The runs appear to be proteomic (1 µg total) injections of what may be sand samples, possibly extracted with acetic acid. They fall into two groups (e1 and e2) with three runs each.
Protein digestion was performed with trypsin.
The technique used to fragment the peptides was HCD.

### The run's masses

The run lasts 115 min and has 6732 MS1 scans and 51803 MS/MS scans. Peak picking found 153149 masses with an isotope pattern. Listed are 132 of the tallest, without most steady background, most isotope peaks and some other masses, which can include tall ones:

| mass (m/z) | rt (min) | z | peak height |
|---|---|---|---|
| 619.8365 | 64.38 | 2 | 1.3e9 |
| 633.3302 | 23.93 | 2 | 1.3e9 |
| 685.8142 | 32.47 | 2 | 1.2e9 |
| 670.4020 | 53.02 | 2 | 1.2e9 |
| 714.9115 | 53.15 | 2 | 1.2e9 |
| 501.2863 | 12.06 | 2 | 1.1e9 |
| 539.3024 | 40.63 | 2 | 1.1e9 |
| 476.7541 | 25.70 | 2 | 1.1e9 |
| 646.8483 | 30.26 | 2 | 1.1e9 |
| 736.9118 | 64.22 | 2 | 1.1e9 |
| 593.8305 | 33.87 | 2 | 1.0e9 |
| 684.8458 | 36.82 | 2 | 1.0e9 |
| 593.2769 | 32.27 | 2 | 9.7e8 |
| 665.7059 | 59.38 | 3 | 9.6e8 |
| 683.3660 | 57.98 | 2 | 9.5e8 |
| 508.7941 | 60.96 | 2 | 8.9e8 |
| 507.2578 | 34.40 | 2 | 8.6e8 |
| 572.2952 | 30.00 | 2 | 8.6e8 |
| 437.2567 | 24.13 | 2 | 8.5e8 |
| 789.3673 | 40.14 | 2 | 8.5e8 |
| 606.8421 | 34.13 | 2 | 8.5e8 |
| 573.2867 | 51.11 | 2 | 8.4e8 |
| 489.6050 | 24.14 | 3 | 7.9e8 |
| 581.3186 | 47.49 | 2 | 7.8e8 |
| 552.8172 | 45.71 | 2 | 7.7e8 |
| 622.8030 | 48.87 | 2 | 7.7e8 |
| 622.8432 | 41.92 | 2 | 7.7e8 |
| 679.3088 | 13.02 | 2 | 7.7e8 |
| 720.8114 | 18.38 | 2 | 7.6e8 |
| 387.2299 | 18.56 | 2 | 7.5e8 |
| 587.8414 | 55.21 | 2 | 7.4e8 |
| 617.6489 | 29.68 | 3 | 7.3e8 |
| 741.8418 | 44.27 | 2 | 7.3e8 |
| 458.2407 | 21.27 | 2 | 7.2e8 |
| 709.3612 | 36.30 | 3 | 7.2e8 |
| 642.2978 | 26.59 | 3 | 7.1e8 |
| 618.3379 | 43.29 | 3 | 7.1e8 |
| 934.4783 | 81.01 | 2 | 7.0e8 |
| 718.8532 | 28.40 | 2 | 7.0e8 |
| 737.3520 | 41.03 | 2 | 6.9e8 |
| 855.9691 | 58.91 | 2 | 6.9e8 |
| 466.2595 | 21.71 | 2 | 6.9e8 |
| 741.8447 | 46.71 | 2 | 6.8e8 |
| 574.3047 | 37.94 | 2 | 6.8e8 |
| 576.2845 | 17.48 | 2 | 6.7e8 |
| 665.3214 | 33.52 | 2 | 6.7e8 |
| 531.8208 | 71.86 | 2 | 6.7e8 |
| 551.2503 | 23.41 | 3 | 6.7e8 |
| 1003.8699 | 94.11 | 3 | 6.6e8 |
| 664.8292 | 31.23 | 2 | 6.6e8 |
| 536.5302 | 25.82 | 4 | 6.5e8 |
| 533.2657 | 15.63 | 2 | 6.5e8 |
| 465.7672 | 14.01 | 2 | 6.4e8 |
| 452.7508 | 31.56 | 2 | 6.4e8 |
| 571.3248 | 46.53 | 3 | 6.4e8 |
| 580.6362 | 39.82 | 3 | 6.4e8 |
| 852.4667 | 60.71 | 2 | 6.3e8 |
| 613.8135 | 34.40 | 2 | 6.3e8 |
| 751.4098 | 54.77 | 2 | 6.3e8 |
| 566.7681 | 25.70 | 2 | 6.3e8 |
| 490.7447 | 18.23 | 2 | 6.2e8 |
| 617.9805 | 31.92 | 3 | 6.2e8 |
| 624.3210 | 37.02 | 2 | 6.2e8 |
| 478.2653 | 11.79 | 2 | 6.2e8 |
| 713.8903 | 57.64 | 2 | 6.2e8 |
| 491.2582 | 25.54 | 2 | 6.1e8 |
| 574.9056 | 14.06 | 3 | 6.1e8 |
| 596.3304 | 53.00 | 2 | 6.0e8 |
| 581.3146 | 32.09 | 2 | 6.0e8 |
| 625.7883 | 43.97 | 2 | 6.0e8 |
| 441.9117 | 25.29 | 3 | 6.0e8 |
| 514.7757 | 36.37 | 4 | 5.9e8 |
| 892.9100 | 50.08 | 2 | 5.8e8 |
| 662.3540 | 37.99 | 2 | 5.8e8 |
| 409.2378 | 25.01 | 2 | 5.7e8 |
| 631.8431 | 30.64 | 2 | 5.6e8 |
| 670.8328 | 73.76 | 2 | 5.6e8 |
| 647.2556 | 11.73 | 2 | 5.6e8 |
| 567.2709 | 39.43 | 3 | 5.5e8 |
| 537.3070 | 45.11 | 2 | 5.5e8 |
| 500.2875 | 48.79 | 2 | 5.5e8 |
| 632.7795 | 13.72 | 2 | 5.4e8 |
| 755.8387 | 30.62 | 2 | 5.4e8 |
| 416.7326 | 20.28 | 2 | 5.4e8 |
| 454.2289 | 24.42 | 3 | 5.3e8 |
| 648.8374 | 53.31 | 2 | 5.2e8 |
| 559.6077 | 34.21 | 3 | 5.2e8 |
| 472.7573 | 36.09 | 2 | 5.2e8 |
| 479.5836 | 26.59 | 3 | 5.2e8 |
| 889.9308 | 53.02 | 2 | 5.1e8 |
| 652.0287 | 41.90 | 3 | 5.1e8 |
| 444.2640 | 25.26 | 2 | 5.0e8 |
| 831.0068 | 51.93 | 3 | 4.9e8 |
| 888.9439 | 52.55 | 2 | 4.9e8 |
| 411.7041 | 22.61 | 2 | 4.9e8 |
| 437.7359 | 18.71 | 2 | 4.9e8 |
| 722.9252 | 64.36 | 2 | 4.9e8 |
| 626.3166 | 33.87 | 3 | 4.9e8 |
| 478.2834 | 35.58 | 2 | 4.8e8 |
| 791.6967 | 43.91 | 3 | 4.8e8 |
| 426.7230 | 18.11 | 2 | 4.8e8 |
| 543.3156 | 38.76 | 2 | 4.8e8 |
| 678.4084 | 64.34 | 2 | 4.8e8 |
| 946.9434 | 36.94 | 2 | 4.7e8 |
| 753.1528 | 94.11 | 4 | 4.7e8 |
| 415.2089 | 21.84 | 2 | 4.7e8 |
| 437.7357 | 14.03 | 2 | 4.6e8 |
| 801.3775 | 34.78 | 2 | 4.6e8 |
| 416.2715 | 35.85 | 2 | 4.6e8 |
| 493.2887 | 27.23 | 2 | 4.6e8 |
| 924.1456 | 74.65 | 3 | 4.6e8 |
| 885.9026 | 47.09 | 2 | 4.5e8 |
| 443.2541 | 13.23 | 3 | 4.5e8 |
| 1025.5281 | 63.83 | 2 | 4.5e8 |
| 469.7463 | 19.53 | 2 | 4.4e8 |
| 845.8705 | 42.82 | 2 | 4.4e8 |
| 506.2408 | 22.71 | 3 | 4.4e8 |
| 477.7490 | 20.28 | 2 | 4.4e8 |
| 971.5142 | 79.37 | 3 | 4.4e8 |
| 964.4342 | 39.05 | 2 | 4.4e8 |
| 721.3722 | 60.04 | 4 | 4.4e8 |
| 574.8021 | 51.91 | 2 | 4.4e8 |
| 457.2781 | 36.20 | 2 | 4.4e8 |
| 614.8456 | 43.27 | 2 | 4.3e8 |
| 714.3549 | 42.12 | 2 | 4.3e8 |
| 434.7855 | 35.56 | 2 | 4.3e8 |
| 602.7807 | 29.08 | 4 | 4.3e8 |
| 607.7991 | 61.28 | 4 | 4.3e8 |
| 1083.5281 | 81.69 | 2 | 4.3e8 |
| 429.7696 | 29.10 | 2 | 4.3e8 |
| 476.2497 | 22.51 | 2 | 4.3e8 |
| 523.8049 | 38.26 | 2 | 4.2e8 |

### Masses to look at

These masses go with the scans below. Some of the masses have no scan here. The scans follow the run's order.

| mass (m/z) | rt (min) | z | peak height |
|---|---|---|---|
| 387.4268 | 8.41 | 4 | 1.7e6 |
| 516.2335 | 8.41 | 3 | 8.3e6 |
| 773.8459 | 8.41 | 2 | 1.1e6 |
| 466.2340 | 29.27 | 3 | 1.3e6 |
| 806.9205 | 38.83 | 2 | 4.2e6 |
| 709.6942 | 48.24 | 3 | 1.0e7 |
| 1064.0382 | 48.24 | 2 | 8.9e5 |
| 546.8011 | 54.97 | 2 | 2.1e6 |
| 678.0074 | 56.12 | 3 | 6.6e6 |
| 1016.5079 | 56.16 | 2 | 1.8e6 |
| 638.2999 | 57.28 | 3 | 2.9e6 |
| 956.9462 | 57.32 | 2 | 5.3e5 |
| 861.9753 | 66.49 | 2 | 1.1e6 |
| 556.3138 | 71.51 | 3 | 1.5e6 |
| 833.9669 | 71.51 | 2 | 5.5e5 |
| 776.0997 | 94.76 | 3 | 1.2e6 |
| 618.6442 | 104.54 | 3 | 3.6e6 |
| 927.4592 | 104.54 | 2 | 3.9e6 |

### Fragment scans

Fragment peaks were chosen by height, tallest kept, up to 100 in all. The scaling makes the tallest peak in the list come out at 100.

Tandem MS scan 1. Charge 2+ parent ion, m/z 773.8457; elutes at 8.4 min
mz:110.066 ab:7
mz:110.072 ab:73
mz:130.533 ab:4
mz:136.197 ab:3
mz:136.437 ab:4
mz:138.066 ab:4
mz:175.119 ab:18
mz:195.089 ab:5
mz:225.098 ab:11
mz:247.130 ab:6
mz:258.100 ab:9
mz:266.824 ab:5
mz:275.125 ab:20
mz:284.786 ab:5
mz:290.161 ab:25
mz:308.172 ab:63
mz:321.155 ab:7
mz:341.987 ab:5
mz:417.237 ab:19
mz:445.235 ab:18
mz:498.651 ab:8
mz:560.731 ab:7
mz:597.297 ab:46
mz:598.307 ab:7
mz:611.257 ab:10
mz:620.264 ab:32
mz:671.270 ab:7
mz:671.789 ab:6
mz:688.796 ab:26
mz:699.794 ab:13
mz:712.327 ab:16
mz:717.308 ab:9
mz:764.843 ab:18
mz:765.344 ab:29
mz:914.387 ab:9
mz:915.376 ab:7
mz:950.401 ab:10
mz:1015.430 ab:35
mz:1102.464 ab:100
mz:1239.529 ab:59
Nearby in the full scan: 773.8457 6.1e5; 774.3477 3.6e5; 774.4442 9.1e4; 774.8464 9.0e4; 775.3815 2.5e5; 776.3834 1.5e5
Best match: LGHHSTSDDSTAYR
Assignment confidence: good, 90%
Peak labels: 175.119 y1, 597.297 y5, 712.327 y6, 914.387 y8, 1015.430 y9, 1102.464 y10, 1239.529 y11, 620.264 y11++, 688.796 y12++, 717.308 y13++, 308.172 b3, 445.235 b4, 950.401 b9, 321.155 y2-NH3, 611.257 y11-H2O++, 290.161 b3-H2O, 560.731 b11-H2O++, 417.237 a4, 764.843 precursor-H2O++, 765.344 precursor-NH3++, 195.089 int GH, 225.098 int HS, 247.130 int HH-CO, 275.125 int HH, 110.072 imm(H)

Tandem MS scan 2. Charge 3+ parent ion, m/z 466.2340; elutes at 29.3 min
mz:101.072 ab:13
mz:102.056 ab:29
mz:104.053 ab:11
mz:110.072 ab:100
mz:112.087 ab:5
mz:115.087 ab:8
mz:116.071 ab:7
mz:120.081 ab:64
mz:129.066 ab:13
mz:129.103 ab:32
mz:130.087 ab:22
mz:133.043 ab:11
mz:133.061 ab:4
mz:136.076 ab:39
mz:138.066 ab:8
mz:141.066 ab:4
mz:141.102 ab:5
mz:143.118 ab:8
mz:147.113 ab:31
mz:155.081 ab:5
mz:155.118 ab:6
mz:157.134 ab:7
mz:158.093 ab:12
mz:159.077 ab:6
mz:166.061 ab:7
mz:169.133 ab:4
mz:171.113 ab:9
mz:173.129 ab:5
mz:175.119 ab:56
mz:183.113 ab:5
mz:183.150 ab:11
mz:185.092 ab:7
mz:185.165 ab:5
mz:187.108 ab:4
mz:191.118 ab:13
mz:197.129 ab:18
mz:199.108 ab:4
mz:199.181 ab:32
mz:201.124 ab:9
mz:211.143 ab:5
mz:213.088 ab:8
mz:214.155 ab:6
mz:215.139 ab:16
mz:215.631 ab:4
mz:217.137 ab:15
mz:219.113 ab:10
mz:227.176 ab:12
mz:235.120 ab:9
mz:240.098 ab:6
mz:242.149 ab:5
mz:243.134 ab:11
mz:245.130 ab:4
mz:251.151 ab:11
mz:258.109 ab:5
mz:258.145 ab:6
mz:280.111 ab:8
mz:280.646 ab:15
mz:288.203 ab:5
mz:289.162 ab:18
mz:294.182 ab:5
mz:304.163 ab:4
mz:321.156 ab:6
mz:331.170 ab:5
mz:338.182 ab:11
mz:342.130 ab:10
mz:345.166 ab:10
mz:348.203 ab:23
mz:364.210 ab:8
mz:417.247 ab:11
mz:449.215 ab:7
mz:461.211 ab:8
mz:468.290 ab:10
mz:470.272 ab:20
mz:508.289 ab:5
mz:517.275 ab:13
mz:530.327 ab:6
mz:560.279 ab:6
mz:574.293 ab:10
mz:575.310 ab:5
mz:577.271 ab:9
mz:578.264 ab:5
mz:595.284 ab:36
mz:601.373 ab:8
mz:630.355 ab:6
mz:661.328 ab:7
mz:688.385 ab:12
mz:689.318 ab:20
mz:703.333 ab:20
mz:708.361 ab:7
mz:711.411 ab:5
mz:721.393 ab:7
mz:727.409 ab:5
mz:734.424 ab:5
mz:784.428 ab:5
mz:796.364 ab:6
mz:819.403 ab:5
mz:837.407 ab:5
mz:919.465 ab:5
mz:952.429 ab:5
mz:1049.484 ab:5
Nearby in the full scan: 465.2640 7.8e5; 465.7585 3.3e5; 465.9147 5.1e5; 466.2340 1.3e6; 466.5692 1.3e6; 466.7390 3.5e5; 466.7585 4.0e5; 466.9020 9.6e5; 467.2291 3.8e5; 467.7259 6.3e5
Best match: PLHPDEIEQYR
Assignment confidence: firm, 99%
Peak labels: 175.119 y1, 338.182 y2, 595.284 y4, 708.361 y5, 837.407 y6, 952.429 y7, 1049.484 y8, 211.143 b2, 348.203 b3, 560.279 b5, 280.646 b5++, 689.318 b6, 345.166 b6++, 158.093 y1-NH3, 321.156 y2-NH3, 449.215 y3-NH3, 577.271 y4-H2O, 578.264 y4-NH3, 819.403 y6-H2O, 183.150 a2, 661.328 a6, 342.130 int PDE, 101.072 imm(Q), 102.056 imm(E), 110.072 imm(H), 112.087 imm(R-NH3), 136.076 imm(Y)

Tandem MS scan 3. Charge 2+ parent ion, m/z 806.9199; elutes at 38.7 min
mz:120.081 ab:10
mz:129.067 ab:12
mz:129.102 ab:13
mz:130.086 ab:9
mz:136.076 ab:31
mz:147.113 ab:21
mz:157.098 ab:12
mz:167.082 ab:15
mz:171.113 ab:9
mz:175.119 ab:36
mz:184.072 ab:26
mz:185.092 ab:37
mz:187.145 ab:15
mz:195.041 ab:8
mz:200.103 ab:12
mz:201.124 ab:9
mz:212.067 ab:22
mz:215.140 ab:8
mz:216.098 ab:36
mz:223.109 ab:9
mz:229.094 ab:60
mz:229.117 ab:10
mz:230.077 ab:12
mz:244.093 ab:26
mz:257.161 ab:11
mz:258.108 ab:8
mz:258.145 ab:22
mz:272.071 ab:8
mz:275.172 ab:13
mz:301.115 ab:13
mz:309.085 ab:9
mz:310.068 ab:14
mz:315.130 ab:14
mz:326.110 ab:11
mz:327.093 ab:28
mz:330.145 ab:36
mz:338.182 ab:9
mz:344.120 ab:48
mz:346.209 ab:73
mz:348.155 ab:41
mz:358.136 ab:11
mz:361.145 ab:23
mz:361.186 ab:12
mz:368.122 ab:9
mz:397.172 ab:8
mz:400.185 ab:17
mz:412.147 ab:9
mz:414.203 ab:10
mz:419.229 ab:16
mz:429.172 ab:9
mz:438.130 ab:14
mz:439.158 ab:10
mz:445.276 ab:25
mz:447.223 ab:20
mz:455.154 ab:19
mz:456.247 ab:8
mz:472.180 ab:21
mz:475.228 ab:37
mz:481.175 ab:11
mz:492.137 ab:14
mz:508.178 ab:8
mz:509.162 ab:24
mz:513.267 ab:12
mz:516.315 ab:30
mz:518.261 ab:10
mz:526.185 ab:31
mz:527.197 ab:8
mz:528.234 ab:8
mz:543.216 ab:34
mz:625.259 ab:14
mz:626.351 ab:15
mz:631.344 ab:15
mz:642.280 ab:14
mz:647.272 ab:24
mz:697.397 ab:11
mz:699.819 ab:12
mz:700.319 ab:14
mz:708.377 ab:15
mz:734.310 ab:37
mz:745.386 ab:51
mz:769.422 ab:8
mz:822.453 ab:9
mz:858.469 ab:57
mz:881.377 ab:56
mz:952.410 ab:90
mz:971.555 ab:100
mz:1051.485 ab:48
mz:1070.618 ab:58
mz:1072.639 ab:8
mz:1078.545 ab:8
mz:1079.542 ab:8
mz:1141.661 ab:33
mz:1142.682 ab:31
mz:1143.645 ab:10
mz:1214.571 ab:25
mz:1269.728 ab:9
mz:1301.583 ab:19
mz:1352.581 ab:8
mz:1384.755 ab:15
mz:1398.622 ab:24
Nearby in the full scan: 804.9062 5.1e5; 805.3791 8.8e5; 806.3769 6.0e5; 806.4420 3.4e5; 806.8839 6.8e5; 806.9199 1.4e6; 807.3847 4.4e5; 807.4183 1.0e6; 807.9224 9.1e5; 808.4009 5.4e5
Best match: NNDQAVLLNDAVAQK
Assignment confidence: firm, 99%
Peak labels: 147.113 y1, 275.172 y2, 346.209 y3, 445.276 y4, 516.315 y5, 631.344 y6, 745.386 y7, 858.469 y8, 971.555 y9, 1070.618 y10, 1141.661 y11, 1269.728 y12, 1384.755 y13, 229.094 b2, 344.120 b3, 472.180 b4, 543.216 b5, 642.280 b6, 129.102 y1-H2O, 130.086 y1-NH3, 257.161 y2-H2O, 258.145 y2-NH3, 626.351 y12-H2O++, 212.067 b2-NH3, 326.110 b3-H2O, 327.093 b3-NH3, 455.154 b4-NH3, 526.185 b5-NH3, 625.259 b6-NH3, 301.115 int NDA, 315.130 int DQA, 358.136 int NDQ, 400.185 int NDAV, 414.203 int DQAV, 429.172 int NDQA, 456.247 int LLND
Apparently also in the isolation window: ITPSYVAFSGDQGDR/2 at m/z 806.89, with 175.119 y1, 215.140 b2, 475.228 y4, 647.272 y6, 734.310 y7, 881.377 y8, 952.410 y9, 1051.485 y10, 1301.583 y12

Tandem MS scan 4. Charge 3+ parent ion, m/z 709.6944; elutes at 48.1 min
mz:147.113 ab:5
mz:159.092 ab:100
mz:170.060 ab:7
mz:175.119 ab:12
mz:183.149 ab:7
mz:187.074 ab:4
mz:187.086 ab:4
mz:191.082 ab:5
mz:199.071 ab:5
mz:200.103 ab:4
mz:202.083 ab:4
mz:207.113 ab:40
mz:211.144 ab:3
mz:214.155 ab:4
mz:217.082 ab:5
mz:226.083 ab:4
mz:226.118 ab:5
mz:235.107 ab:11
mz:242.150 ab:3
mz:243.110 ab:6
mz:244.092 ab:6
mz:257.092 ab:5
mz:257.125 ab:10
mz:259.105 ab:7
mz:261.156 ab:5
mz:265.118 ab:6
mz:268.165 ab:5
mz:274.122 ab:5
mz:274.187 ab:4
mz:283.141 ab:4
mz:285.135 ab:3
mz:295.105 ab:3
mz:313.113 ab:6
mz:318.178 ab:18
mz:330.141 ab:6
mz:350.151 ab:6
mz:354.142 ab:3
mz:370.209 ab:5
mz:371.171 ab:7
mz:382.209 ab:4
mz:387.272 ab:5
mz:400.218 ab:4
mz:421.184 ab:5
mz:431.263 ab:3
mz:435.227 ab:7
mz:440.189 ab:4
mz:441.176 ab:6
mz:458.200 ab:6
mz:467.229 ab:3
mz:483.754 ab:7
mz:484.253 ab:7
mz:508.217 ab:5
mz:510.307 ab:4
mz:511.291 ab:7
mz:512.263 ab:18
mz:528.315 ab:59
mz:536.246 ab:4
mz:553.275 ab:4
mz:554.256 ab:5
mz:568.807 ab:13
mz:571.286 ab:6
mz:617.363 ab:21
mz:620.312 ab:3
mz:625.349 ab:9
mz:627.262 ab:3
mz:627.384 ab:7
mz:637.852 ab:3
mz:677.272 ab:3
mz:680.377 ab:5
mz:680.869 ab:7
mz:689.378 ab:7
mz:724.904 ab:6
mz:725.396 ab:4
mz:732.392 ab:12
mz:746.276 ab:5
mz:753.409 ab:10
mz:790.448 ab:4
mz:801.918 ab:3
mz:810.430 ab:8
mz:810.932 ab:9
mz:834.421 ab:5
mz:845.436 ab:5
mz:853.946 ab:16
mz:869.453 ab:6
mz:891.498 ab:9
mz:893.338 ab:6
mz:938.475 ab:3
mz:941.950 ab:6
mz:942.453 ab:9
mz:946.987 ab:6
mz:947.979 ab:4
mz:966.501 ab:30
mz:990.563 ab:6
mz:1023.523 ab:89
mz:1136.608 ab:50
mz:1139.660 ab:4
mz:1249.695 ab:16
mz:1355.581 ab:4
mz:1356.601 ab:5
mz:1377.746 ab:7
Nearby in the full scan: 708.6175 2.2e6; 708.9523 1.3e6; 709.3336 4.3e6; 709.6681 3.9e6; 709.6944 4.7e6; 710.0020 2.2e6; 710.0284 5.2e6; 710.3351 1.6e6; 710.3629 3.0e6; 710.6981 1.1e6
Best match: AYWSNGAQIIGPHDTEIVR
Assignment confidence: firm, 99%
Peak labels: 175.119 y1, 274.187 y2, 387.272 y3, 617.363 y5, 732.392 y6, 869.453 y7, 435.227 y7++, 966.501 y8, 483.754 y8++, 1023.523 y9, 512.263 y9++, 1136.608 y10, 568.807 y10++, 1249.695 y11, 625.349 y11++, 1377.746 y12, 689.378 y12++, 724.904 y13++, 753.409 y14++, 810.430 y15++, 853.946 y16++, 946.987 y17++, 235.107 b2, 421.184 b3, 508.217 b4, 680.377 y12-H2O++, 680.869 y12-NH3++, 801.918 y15-NH3++, 845.436 y16-NH3++, 938.475 y17-NH3++, 207.113 a2, 199.071 int DT-H2O, 200.103 int AQ, 202.083 int SN, 214.155 int QI-CO, 217.082 int DT, 242.150 int QI, 243.110 int NGA, 257.125 int GAQ, 259.105 int SNG, 268.165 int IGP, 330.141 int SNGA, 350.151 int YW, 354.142 int HDT, 370.209 int GAQI, 371.171 int NGAQ, 159.092 imm(W), 484.253 y8++ iso1, 810.932 y15++ iso1
Apparently also in the isolation window: GGESEDNYHFVTYVPIGNK/3 at m/z 709.34, with 147.113 y1, 244.092 b3, 261.156 y2, 318.178 y3, 431.263 y4, 528.315 y5, 627.384 y6, 790.448 y7, 891.498 y8, 990.563 y9

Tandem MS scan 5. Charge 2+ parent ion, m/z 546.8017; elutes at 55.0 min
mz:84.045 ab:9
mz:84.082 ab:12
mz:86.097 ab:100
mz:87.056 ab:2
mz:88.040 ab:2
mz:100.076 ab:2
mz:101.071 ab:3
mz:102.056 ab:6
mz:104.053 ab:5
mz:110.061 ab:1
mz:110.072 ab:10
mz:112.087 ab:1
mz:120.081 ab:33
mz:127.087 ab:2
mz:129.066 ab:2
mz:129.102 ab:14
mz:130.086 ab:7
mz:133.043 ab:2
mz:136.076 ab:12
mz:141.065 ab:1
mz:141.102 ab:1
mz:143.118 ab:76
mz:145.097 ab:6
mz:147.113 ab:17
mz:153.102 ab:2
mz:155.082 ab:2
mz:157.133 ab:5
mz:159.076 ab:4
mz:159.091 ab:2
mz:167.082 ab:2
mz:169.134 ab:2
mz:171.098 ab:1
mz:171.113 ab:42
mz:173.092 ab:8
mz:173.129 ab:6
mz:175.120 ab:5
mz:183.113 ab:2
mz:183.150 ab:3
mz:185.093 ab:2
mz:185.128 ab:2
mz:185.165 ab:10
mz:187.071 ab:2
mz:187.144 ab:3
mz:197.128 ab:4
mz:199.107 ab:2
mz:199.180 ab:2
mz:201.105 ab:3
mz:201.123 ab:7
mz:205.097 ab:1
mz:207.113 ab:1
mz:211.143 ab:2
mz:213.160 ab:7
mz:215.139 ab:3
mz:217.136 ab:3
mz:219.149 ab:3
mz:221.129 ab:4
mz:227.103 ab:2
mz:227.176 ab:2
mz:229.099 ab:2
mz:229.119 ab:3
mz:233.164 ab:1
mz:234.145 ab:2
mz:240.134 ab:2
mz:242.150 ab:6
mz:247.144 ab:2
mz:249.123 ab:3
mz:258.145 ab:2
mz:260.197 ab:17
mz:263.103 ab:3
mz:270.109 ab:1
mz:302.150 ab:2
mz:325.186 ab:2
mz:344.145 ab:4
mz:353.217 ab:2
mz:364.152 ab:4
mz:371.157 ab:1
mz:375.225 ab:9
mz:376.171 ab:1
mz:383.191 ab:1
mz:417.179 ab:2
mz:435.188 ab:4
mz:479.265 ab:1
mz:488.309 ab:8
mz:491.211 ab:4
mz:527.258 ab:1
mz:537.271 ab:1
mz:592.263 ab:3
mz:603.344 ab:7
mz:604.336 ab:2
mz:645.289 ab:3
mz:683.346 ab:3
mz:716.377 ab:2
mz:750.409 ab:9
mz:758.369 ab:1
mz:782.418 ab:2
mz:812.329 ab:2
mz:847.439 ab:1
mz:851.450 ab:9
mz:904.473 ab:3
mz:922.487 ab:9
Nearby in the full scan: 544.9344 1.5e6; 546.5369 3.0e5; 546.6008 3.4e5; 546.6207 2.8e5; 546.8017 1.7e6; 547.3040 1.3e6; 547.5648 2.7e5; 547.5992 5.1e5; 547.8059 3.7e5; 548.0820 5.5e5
Best match: GLATFDIDLK
Assignment confidence: firm, 99%
Peak labels: 147.113 y1, 260.197 y2, 375.225 y3, 488.309 y4, 750.409 y6, 851.450 y7, 922.487 y8, 171.113 b2, 242.150 b3, 129.102 y1-H2O, 130.086 y1-NH3, 904.473 y8-H2O, 153.102 b2-H2O, 325.186 b4-H2O, 143.118 a2, 145.097 int AT-CO, 155.082 int AT-H2O, 157.133 int LA-CO, 173.092 int AT, 185.128 int LA, 201.123 int DI-CO, 221.129 int TF-CO, 229.119 int DI, 249.123 int TF, 263.103 int FD, 344.145 int DID, 364.152 int TFD, 435.188 int ATFD, 491.211 int FDID, 84.082 imm(K-NH3), 86.097 imm(L/I), 88.040 imm(D), 120.081 imm(F)

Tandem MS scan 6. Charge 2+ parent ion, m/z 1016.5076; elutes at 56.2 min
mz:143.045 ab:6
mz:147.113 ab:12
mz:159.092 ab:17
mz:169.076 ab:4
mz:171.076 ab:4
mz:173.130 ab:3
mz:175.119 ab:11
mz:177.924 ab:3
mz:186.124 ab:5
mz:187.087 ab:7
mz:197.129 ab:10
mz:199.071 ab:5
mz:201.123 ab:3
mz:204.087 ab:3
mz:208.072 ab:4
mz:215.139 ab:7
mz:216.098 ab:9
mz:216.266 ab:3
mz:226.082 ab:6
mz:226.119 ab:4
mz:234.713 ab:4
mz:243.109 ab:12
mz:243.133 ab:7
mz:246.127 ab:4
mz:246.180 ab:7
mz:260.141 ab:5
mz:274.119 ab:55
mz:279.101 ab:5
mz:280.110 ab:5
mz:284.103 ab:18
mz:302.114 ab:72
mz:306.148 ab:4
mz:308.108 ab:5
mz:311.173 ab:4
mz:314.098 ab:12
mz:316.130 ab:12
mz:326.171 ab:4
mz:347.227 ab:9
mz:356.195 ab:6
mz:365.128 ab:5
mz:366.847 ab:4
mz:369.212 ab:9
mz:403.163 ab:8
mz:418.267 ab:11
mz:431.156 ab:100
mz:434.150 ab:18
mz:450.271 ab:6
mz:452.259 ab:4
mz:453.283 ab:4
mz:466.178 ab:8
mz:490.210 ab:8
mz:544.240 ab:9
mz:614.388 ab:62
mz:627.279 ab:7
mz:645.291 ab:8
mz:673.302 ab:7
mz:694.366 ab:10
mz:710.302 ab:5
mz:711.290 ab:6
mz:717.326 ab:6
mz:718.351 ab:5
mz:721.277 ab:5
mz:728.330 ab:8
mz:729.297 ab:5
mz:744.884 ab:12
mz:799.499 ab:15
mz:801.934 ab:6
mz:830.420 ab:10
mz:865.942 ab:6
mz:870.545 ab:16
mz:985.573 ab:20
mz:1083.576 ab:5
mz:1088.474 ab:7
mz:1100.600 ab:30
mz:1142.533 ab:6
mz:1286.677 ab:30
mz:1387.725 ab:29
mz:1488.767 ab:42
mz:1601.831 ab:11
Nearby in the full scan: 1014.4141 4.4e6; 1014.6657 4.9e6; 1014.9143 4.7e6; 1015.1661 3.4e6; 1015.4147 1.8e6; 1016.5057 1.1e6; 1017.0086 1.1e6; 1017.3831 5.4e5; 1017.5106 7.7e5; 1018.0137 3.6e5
Best match: DWEITTWDDAGKPVATVK
Assignment confidence: firm, 99%
Peak labels: 147.113 y1, 246.180 y2, 347.227 y3, 418.267 y4, 614.388 y6, 799.499 y8, 870.545 y9, 985.573 y10, 1100.600 y11, 1286.677 y12, 1387.725 y13, 694.366 y13++, 1488.767 y14, 744.884 y14++, 1601.831 y15, 865.942 y16++, 302.114 b2, 431.156 b3, 544.240 b4, 645.291 b5, 1083.576 y11-NH3, 284.103 b2-H2O, 627.279 b5-H2O, 728.330 b6-H2O, 274.119 a2, 403.163 a3, 173.130 int TV-CO, 186.124 int GK, 197.129 int PV, 201.123 int TV, 215.139 int IT, 243.133 int EI, 316.130 int WE, 369.212 int PVAT, 159.092 imm(W)

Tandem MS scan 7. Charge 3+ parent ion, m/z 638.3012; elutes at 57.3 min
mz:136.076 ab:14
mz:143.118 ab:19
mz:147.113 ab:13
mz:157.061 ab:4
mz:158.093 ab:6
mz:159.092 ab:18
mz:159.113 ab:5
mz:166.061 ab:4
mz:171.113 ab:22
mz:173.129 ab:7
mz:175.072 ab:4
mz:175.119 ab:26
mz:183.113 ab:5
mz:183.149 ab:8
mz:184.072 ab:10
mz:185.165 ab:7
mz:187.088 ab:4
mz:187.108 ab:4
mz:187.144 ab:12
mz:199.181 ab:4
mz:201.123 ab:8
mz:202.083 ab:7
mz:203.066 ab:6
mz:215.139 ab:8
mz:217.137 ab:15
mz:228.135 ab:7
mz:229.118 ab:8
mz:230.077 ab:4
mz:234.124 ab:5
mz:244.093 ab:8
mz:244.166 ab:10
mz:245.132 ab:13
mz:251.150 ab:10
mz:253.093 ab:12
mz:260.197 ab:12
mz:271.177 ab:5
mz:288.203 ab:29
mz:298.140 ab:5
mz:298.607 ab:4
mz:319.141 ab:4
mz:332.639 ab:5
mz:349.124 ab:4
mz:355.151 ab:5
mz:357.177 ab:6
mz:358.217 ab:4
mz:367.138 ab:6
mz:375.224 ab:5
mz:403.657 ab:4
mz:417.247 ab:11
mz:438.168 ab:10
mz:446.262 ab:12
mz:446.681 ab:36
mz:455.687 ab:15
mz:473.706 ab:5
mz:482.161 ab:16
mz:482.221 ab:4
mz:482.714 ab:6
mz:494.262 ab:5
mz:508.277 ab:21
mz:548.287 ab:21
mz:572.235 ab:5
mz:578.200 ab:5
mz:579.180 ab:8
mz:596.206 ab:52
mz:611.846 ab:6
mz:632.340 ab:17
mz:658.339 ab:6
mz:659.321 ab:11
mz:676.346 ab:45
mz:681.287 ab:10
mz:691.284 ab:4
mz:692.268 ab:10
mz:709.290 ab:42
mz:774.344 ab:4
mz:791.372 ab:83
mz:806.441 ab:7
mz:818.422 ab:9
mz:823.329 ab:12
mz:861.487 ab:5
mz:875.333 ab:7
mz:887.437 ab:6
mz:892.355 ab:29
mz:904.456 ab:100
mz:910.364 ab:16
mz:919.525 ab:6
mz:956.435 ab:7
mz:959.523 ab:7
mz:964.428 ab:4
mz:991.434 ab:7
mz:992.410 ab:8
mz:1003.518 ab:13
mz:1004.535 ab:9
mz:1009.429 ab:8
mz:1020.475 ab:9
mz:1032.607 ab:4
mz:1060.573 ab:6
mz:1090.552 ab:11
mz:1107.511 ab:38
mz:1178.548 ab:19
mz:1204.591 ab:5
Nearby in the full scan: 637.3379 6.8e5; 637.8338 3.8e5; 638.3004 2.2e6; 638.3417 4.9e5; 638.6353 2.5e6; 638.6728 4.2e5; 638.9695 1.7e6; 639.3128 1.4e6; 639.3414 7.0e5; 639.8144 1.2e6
Best match: HDNDNLNSVIDQMELR
Assignment confidence: firm, 99%
Peak labels: 175.119 y1, 288.203 y2, 417.247 y3, 548.287 y4, 676.346 y5, 791.372 y6, 904.456 y7, 1003.518 y8, 1090.552 y9, 1204.591 y10, 253.093 b2, 367.138 b3, 184.072 b3++, 482.161 b4, 596.206 b5, 298.607 b5++, 709.290 b6, 355.151 b6++, 823.329 b7, 910.364 b8, 455.687 b8++, 1009.429 b9, 158.093 y1-NH3, 271.177 y2-NH3, 658.339 y5-H2O, 659.321 y5-NH3, 774.344 y6-NH3, 887.437 y7-NH3, 349.124 b3-H2O, 578.200 b5-H2O, 579.180 b5-NH3, 691.284 b6-H2O, 692.268 b6-NH3, 403.657 b7-NH3++, 892.355 b8-H2O, 446.681 b8-H2O++, 991.434 b9-H2O, 992.410 b9-NH3, 159.113 int SV-CO, 187.108 int SV, 201.123 int ID-CO, 202.083 int NS, 228.135 int NL, 229.118 int ID, 230.077 int DN, 244.093 int DQ, 357.177 int IDQ

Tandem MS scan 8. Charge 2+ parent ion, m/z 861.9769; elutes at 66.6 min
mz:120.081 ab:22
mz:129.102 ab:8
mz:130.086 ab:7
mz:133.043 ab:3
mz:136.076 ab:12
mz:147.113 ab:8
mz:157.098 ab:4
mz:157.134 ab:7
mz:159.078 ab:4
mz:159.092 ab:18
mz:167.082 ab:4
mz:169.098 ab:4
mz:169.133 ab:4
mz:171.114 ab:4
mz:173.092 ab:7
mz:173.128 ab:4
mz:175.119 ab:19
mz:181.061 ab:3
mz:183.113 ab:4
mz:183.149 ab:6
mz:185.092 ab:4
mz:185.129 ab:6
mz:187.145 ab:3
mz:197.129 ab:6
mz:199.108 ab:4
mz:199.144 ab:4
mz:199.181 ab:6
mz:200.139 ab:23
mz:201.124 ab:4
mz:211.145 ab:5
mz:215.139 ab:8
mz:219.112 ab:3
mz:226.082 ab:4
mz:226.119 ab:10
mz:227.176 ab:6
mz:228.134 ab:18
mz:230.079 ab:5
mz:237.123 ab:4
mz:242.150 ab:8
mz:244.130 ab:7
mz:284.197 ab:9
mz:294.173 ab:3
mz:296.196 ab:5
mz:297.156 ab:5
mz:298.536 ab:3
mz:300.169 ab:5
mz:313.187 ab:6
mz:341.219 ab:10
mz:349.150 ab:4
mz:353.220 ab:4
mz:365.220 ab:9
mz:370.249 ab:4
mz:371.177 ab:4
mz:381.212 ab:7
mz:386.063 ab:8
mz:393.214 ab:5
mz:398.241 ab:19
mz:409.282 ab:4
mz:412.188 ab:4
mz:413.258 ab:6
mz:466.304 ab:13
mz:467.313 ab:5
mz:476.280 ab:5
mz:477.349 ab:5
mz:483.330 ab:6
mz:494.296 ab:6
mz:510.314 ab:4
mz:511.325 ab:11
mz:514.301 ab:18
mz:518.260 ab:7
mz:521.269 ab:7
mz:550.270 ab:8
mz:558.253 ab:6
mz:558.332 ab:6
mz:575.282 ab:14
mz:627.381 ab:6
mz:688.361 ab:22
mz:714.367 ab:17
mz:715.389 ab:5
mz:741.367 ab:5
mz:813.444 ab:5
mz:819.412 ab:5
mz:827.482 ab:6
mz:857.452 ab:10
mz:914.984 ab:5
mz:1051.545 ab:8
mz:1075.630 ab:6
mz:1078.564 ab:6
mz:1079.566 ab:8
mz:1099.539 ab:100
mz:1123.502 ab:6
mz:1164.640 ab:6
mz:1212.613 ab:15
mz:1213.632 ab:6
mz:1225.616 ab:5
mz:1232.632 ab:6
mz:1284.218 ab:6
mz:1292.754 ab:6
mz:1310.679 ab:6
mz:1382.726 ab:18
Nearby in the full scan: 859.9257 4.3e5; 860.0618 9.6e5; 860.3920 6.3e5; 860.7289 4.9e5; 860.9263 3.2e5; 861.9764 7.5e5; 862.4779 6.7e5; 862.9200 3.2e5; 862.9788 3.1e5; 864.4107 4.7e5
Best match: NLLGLLPQADLPSSER
Assignment confidence: firm, 99%
Peak labels: 175.119 y1, 575.282 y5, 688.361 y6, 1099.539 y10, 550.270 y10++, 1212.613 y11, 1382.726 y13, 228.134 b2, 341.219 b3, 398.241 b4, 511.325 b5, 558.253 y5-NH3, 381.212 b4-NH3, 494.296 b5-NH3, 200.139 a2, 483.330 a5, 284.197 int LLG, 297.156 int PQA

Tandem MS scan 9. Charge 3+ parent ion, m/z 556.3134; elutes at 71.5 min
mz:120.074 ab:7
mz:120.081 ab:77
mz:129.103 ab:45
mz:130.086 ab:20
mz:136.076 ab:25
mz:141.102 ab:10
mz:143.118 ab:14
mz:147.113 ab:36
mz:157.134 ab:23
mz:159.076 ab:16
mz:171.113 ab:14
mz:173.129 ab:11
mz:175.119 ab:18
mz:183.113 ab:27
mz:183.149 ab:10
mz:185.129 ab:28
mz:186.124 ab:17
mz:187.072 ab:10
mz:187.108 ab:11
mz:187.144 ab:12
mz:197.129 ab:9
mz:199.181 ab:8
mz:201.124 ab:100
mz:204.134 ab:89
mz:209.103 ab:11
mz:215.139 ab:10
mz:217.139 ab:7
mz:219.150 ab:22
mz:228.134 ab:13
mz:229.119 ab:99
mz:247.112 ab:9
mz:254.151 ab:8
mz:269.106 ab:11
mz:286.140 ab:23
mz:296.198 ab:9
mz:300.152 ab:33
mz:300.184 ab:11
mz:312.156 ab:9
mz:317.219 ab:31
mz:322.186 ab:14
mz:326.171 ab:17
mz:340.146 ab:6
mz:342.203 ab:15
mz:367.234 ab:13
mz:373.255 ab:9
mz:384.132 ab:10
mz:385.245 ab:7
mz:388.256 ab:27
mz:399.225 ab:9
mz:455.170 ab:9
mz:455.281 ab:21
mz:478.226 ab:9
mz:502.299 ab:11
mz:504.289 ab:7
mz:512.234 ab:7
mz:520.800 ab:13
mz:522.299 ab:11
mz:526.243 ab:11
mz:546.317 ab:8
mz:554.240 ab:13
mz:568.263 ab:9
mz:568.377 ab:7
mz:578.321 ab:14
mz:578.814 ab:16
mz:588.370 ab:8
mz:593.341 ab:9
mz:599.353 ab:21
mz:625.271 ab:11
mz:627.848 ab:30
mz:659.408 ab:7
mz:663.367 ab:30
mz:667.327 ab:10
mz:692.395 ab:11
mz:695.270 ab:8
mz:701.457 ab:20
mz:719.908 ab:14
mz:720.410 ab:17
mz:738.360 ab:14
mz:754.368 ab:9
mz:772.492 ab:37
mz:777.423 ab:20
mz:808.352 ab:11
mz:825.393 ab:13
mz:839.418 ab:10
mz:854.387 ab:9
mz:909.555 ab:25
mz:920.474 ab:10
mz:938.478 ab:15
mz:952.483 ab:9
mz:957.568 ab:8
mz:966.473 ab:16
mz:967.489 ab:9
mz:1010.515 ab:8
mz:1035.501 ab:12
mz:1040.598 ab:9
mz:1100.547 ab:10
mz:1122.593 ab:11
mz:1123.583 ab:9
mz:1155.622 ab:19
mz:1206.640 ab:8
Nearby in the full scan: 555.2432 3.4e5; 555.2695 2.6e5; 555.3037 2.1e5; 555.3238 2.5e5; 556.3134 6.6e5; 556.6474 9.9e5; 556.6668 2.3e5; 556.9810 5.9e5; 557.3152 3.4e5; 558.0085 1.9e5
Best match: IDLAVDMHALSIAIGK
Assignment confidence: firm, 99%
Peak labels: 147.113 y1, 204.134 y2, 317.219 y3, 388.256 y4, 588.370 y6, 701.457 y7, 772.492 y8, 909.555 y9, 455.281 y9++, 1040.598 y10, 520.800 y10++, 1155.622 y11, 627.848 y12++, 663.367 y13++, 719.908 y14++, 777.423 y15++, 229.119 b2, 342.203 b3, 966.473 b9, 129.103 y1-H2O, 130.086 y1-NH3, 186.124 y2-H2O, 187.108 y2-NH3, 201.124 a2, 938.478 a9, 143.118 int AV-CO, 157.134 int LA-CO, 171.113 int AV, 185.129 int LA, 209.103 int HA, 269.106 int MH, 286.140 int AVD, 322.186 int HAL, 340.146 int MHA, 384.132 int DMH, 385.245 int ALSI, 399.225 int DLAV, 455.170 int DMHA, 720.410 y14++ iso1

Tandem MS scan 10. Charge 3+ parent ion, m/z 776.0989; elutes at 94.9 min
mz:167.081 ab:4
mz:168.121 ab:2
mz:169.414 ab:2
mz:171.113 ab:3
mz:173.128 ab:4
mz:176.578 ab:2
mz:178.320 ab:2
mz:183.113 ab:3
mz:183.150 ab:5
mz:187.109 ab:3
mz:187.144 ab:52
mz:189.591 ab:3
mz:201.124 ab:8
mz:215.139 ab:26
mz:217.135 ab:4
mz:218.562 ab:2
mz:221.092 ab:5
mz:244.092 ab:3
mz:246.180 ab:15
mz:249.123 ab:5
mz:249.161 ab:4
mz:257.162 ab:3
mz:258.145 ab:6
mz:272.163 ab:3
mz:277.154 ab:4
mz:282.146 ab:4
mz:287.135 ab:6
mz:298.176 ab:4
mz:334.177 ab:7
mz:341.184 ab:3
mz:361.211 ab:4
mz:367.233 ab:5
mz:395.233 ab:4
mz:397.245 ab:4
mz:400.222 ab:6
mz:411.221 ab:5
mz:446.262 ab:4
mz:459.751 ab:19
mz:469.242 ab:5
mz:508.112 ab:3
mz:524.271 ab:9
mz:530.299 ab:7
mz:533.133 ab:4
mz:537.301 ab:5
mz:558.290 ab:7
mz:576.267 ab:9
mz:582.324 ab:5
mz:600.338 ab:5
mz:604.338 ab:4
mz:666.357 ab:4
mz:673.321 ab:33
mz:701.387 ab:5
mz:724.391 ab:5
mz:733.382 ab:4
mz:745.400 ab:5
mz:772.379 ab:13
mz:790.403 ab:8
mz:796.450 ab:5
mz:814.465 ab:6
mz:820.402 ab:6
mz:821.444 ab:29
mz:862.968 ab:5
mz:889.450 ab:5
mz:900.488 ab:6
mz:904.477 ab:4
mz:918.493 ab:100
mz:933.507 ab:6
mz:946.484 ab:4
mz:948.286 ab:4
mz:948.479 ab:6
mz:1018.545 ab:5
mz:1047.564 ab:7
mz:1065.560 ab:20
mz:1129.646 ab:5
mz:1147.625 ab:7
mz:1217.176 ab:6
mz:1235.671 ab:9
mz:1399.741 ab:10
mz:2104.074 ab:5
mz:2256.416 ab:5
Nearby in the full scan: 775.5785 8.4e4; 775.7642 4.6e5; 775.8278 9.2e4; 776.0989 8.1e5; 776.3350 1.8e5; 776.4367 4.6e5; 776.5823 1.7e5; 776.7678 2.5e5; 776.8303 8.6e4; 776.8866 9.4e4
Best match: TIISAQSLLYGLFPPSLYDVK via the M+1 peak
Assignment confidence: good, 90%
Peak labels: 246.180 y2, 361.211 y3, 524.271 y4, 724.391 y6, 821.444 y7, 411.221 y7++, 918.493 y8, 459.751 y8++, 1065.560 y9, 1235.671 y11, 215.139 b2, 701.387 b7, 814.465 b8, 1147.625 b11, 900.488 y8-H2O, 1047.564 y9-H2O, 397.245 b4-H2O, 796.450 b8-H2O, 1129.646 b11-H2O, 187.144 a2, 171.113 int GL, 173.128 int IS-CO, 183.113 int IS-H2O, 201.124 int IS, 221.092 int YG, 249.161 int LY-CO, 272.163 int ISA, 277.154 int LY, 282.146 int PPS, 287.135 int SAQ, 298.176 int PSL, 334.177 int LYG, 400.222 int ISAQ, 558.290 int PPSLY, 576.267 int PSLYD, 673.321 int PPSLYD

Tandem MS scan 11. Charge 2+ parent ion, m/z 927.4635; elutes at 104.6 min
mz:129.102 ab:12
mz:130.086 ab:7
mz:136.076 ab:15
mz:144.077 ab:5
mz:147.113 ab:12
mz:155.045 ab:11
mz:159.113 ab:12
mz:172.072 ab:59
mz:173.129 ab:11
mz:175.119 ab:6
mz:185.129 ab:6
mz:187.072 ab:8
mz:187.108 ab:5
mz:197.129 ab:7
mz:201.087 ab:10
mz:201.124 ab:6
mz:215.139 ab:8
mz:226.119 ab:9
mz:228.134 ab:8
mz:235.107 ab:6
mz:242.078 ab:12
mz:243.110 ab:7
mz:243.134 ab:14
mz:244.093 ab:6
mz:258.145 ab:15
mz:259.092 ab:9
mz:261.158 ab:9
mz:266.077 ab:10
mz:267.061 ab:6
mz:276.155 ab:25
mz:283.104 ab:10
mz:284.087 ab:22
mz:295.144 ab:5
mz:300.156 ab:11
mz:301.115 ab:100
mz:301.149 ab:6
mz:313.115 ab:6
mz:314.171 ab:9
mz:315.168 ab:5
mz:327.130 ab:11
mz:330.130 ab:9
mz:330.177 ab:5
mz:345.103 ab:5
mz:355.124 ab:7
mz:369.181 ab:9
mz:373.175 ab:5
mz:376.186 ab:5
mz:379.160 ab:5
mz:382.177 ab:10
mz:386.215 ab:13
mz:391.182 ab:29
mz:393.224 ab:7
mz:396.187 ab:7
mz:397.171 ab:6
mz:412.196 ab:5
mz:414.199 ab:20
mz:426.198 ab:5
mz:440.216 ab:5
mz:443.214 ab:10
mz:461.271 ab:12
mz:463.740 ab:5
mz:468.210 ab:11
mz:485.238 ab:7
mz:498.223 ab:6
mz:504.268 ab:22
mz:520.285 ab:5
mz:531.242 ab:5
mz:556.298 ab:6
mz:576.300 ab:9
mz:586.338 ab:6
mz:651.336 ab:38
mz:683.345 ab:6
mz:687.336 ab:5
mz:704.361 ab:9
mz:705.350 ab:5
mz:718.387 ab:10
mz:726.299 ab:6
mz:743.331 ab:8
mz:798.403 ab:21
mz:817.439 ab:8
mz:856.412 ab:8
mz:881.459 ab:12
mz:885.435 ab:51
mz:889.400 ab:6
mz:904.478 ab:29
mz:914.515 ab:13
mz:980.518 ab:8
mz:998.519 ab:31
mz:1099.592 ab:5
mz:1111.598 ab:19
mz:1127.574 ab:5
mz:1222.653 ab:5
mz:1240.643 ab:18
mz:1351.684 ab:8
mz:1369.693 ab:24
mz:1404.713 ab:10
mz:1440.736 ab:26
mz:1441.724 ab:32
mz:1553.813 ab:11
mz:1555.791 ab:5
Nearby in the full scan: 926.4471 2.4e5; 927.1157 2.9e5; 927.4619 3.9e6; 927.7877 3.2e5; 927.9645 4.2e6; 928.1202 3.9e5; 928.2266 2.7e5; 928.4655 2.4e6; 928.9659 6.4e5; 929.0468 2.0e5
Best match: NGELAEELLSFFLDEK
Assignment confidence: firm, 99%
Peak labels: 147.113 y1, 276.155 y2, 391.182 y3, 504.268 y4, 651.336 y5, 798.403 y6, 885.435 y7, 998.519 y8, 1111.598 y9, 1240.643 y10, 1369.693 y11, 1440.736 y12, 1553.813 y13, 172.072 b2, 301.115 b3, 414.199 b4, 485.238 b5, 856.412 b8, 129.102 y1-H2O, 130.086 y1-NH3, 258.145 y2-H2O, 373.175 y3-H2O, 980.518 y8-H2O, 1351.684 y11-H2O, 155.045 b2-NH3, 283.104 b3-H2O, 284.087 b3-NH3, 396.187 b4-H2O, 397.171 b4-NH3, 468.210 b5-NH3, 726.299 b7-NH3, 144.077 a2, 173.129 int LS-CO, 185.129 int LA, 187.072 int GE, 201.087 int AE, 201.124 int LS, 215.139 int EL-CO, 235.107 int SF, 243.134 int EL, 259.092 int EE, 261.158 int FL, 295.144 int FF, 300.156 int GEL, 314.171 int ELA, 330.130 int AEE, 376.186 int FLD, 382.177 int SFF, 443.214 int ELAE

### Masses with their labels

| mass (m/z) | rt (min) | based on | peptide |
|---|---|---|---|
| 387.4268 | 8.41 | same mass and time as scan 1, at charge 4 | LGHHSTSDDSTAYR |
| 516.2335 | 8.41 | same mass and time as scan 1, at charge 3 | LGHHSTSDDSTAYR |
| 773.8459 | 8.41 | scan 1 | LGHHSTSDDSTAYR |
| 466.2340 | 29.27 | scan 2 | PLHPDEIEQYR |
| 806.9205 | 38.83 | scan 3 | NNDQAVLLNDAVAQK |
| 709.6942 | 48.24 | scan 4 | AYWSNGAQIIGPHDTEIVR |
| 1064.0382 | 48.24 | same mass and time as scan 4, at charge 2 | AYWSNGAQIIGPHDTEIVR |
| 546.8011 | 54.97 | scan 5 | GLATFDIDLK |
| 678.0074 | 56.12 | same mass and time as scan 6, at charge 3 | DWEITTWDDAGKPVATVK |
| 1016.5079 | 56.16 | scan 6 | DWEITTWDDAGKPVATVK |
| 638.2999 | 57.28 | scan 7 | HDNDNLNSVIDQMELR |
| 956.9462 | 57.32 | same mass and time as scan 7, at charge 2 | HDNDNLNSVIDQMELR |
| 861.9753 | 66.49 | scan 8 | NLLGLLPQADLPSSER |
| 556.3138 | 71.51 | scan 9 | IDLAVDMHALSIAIGK |
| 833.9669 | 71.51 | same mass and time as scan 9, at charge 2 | IDLAVDMHALSIAIGK |
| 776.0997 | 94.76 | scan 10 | TIISAQSLLYGLFPPSLYDVK via the M+1 peak |
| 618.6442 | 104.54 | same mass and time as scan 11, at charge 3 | NGELAEELLSFFLDEK |
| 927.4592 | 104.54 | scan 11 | NGELAEELLSFFLDEK |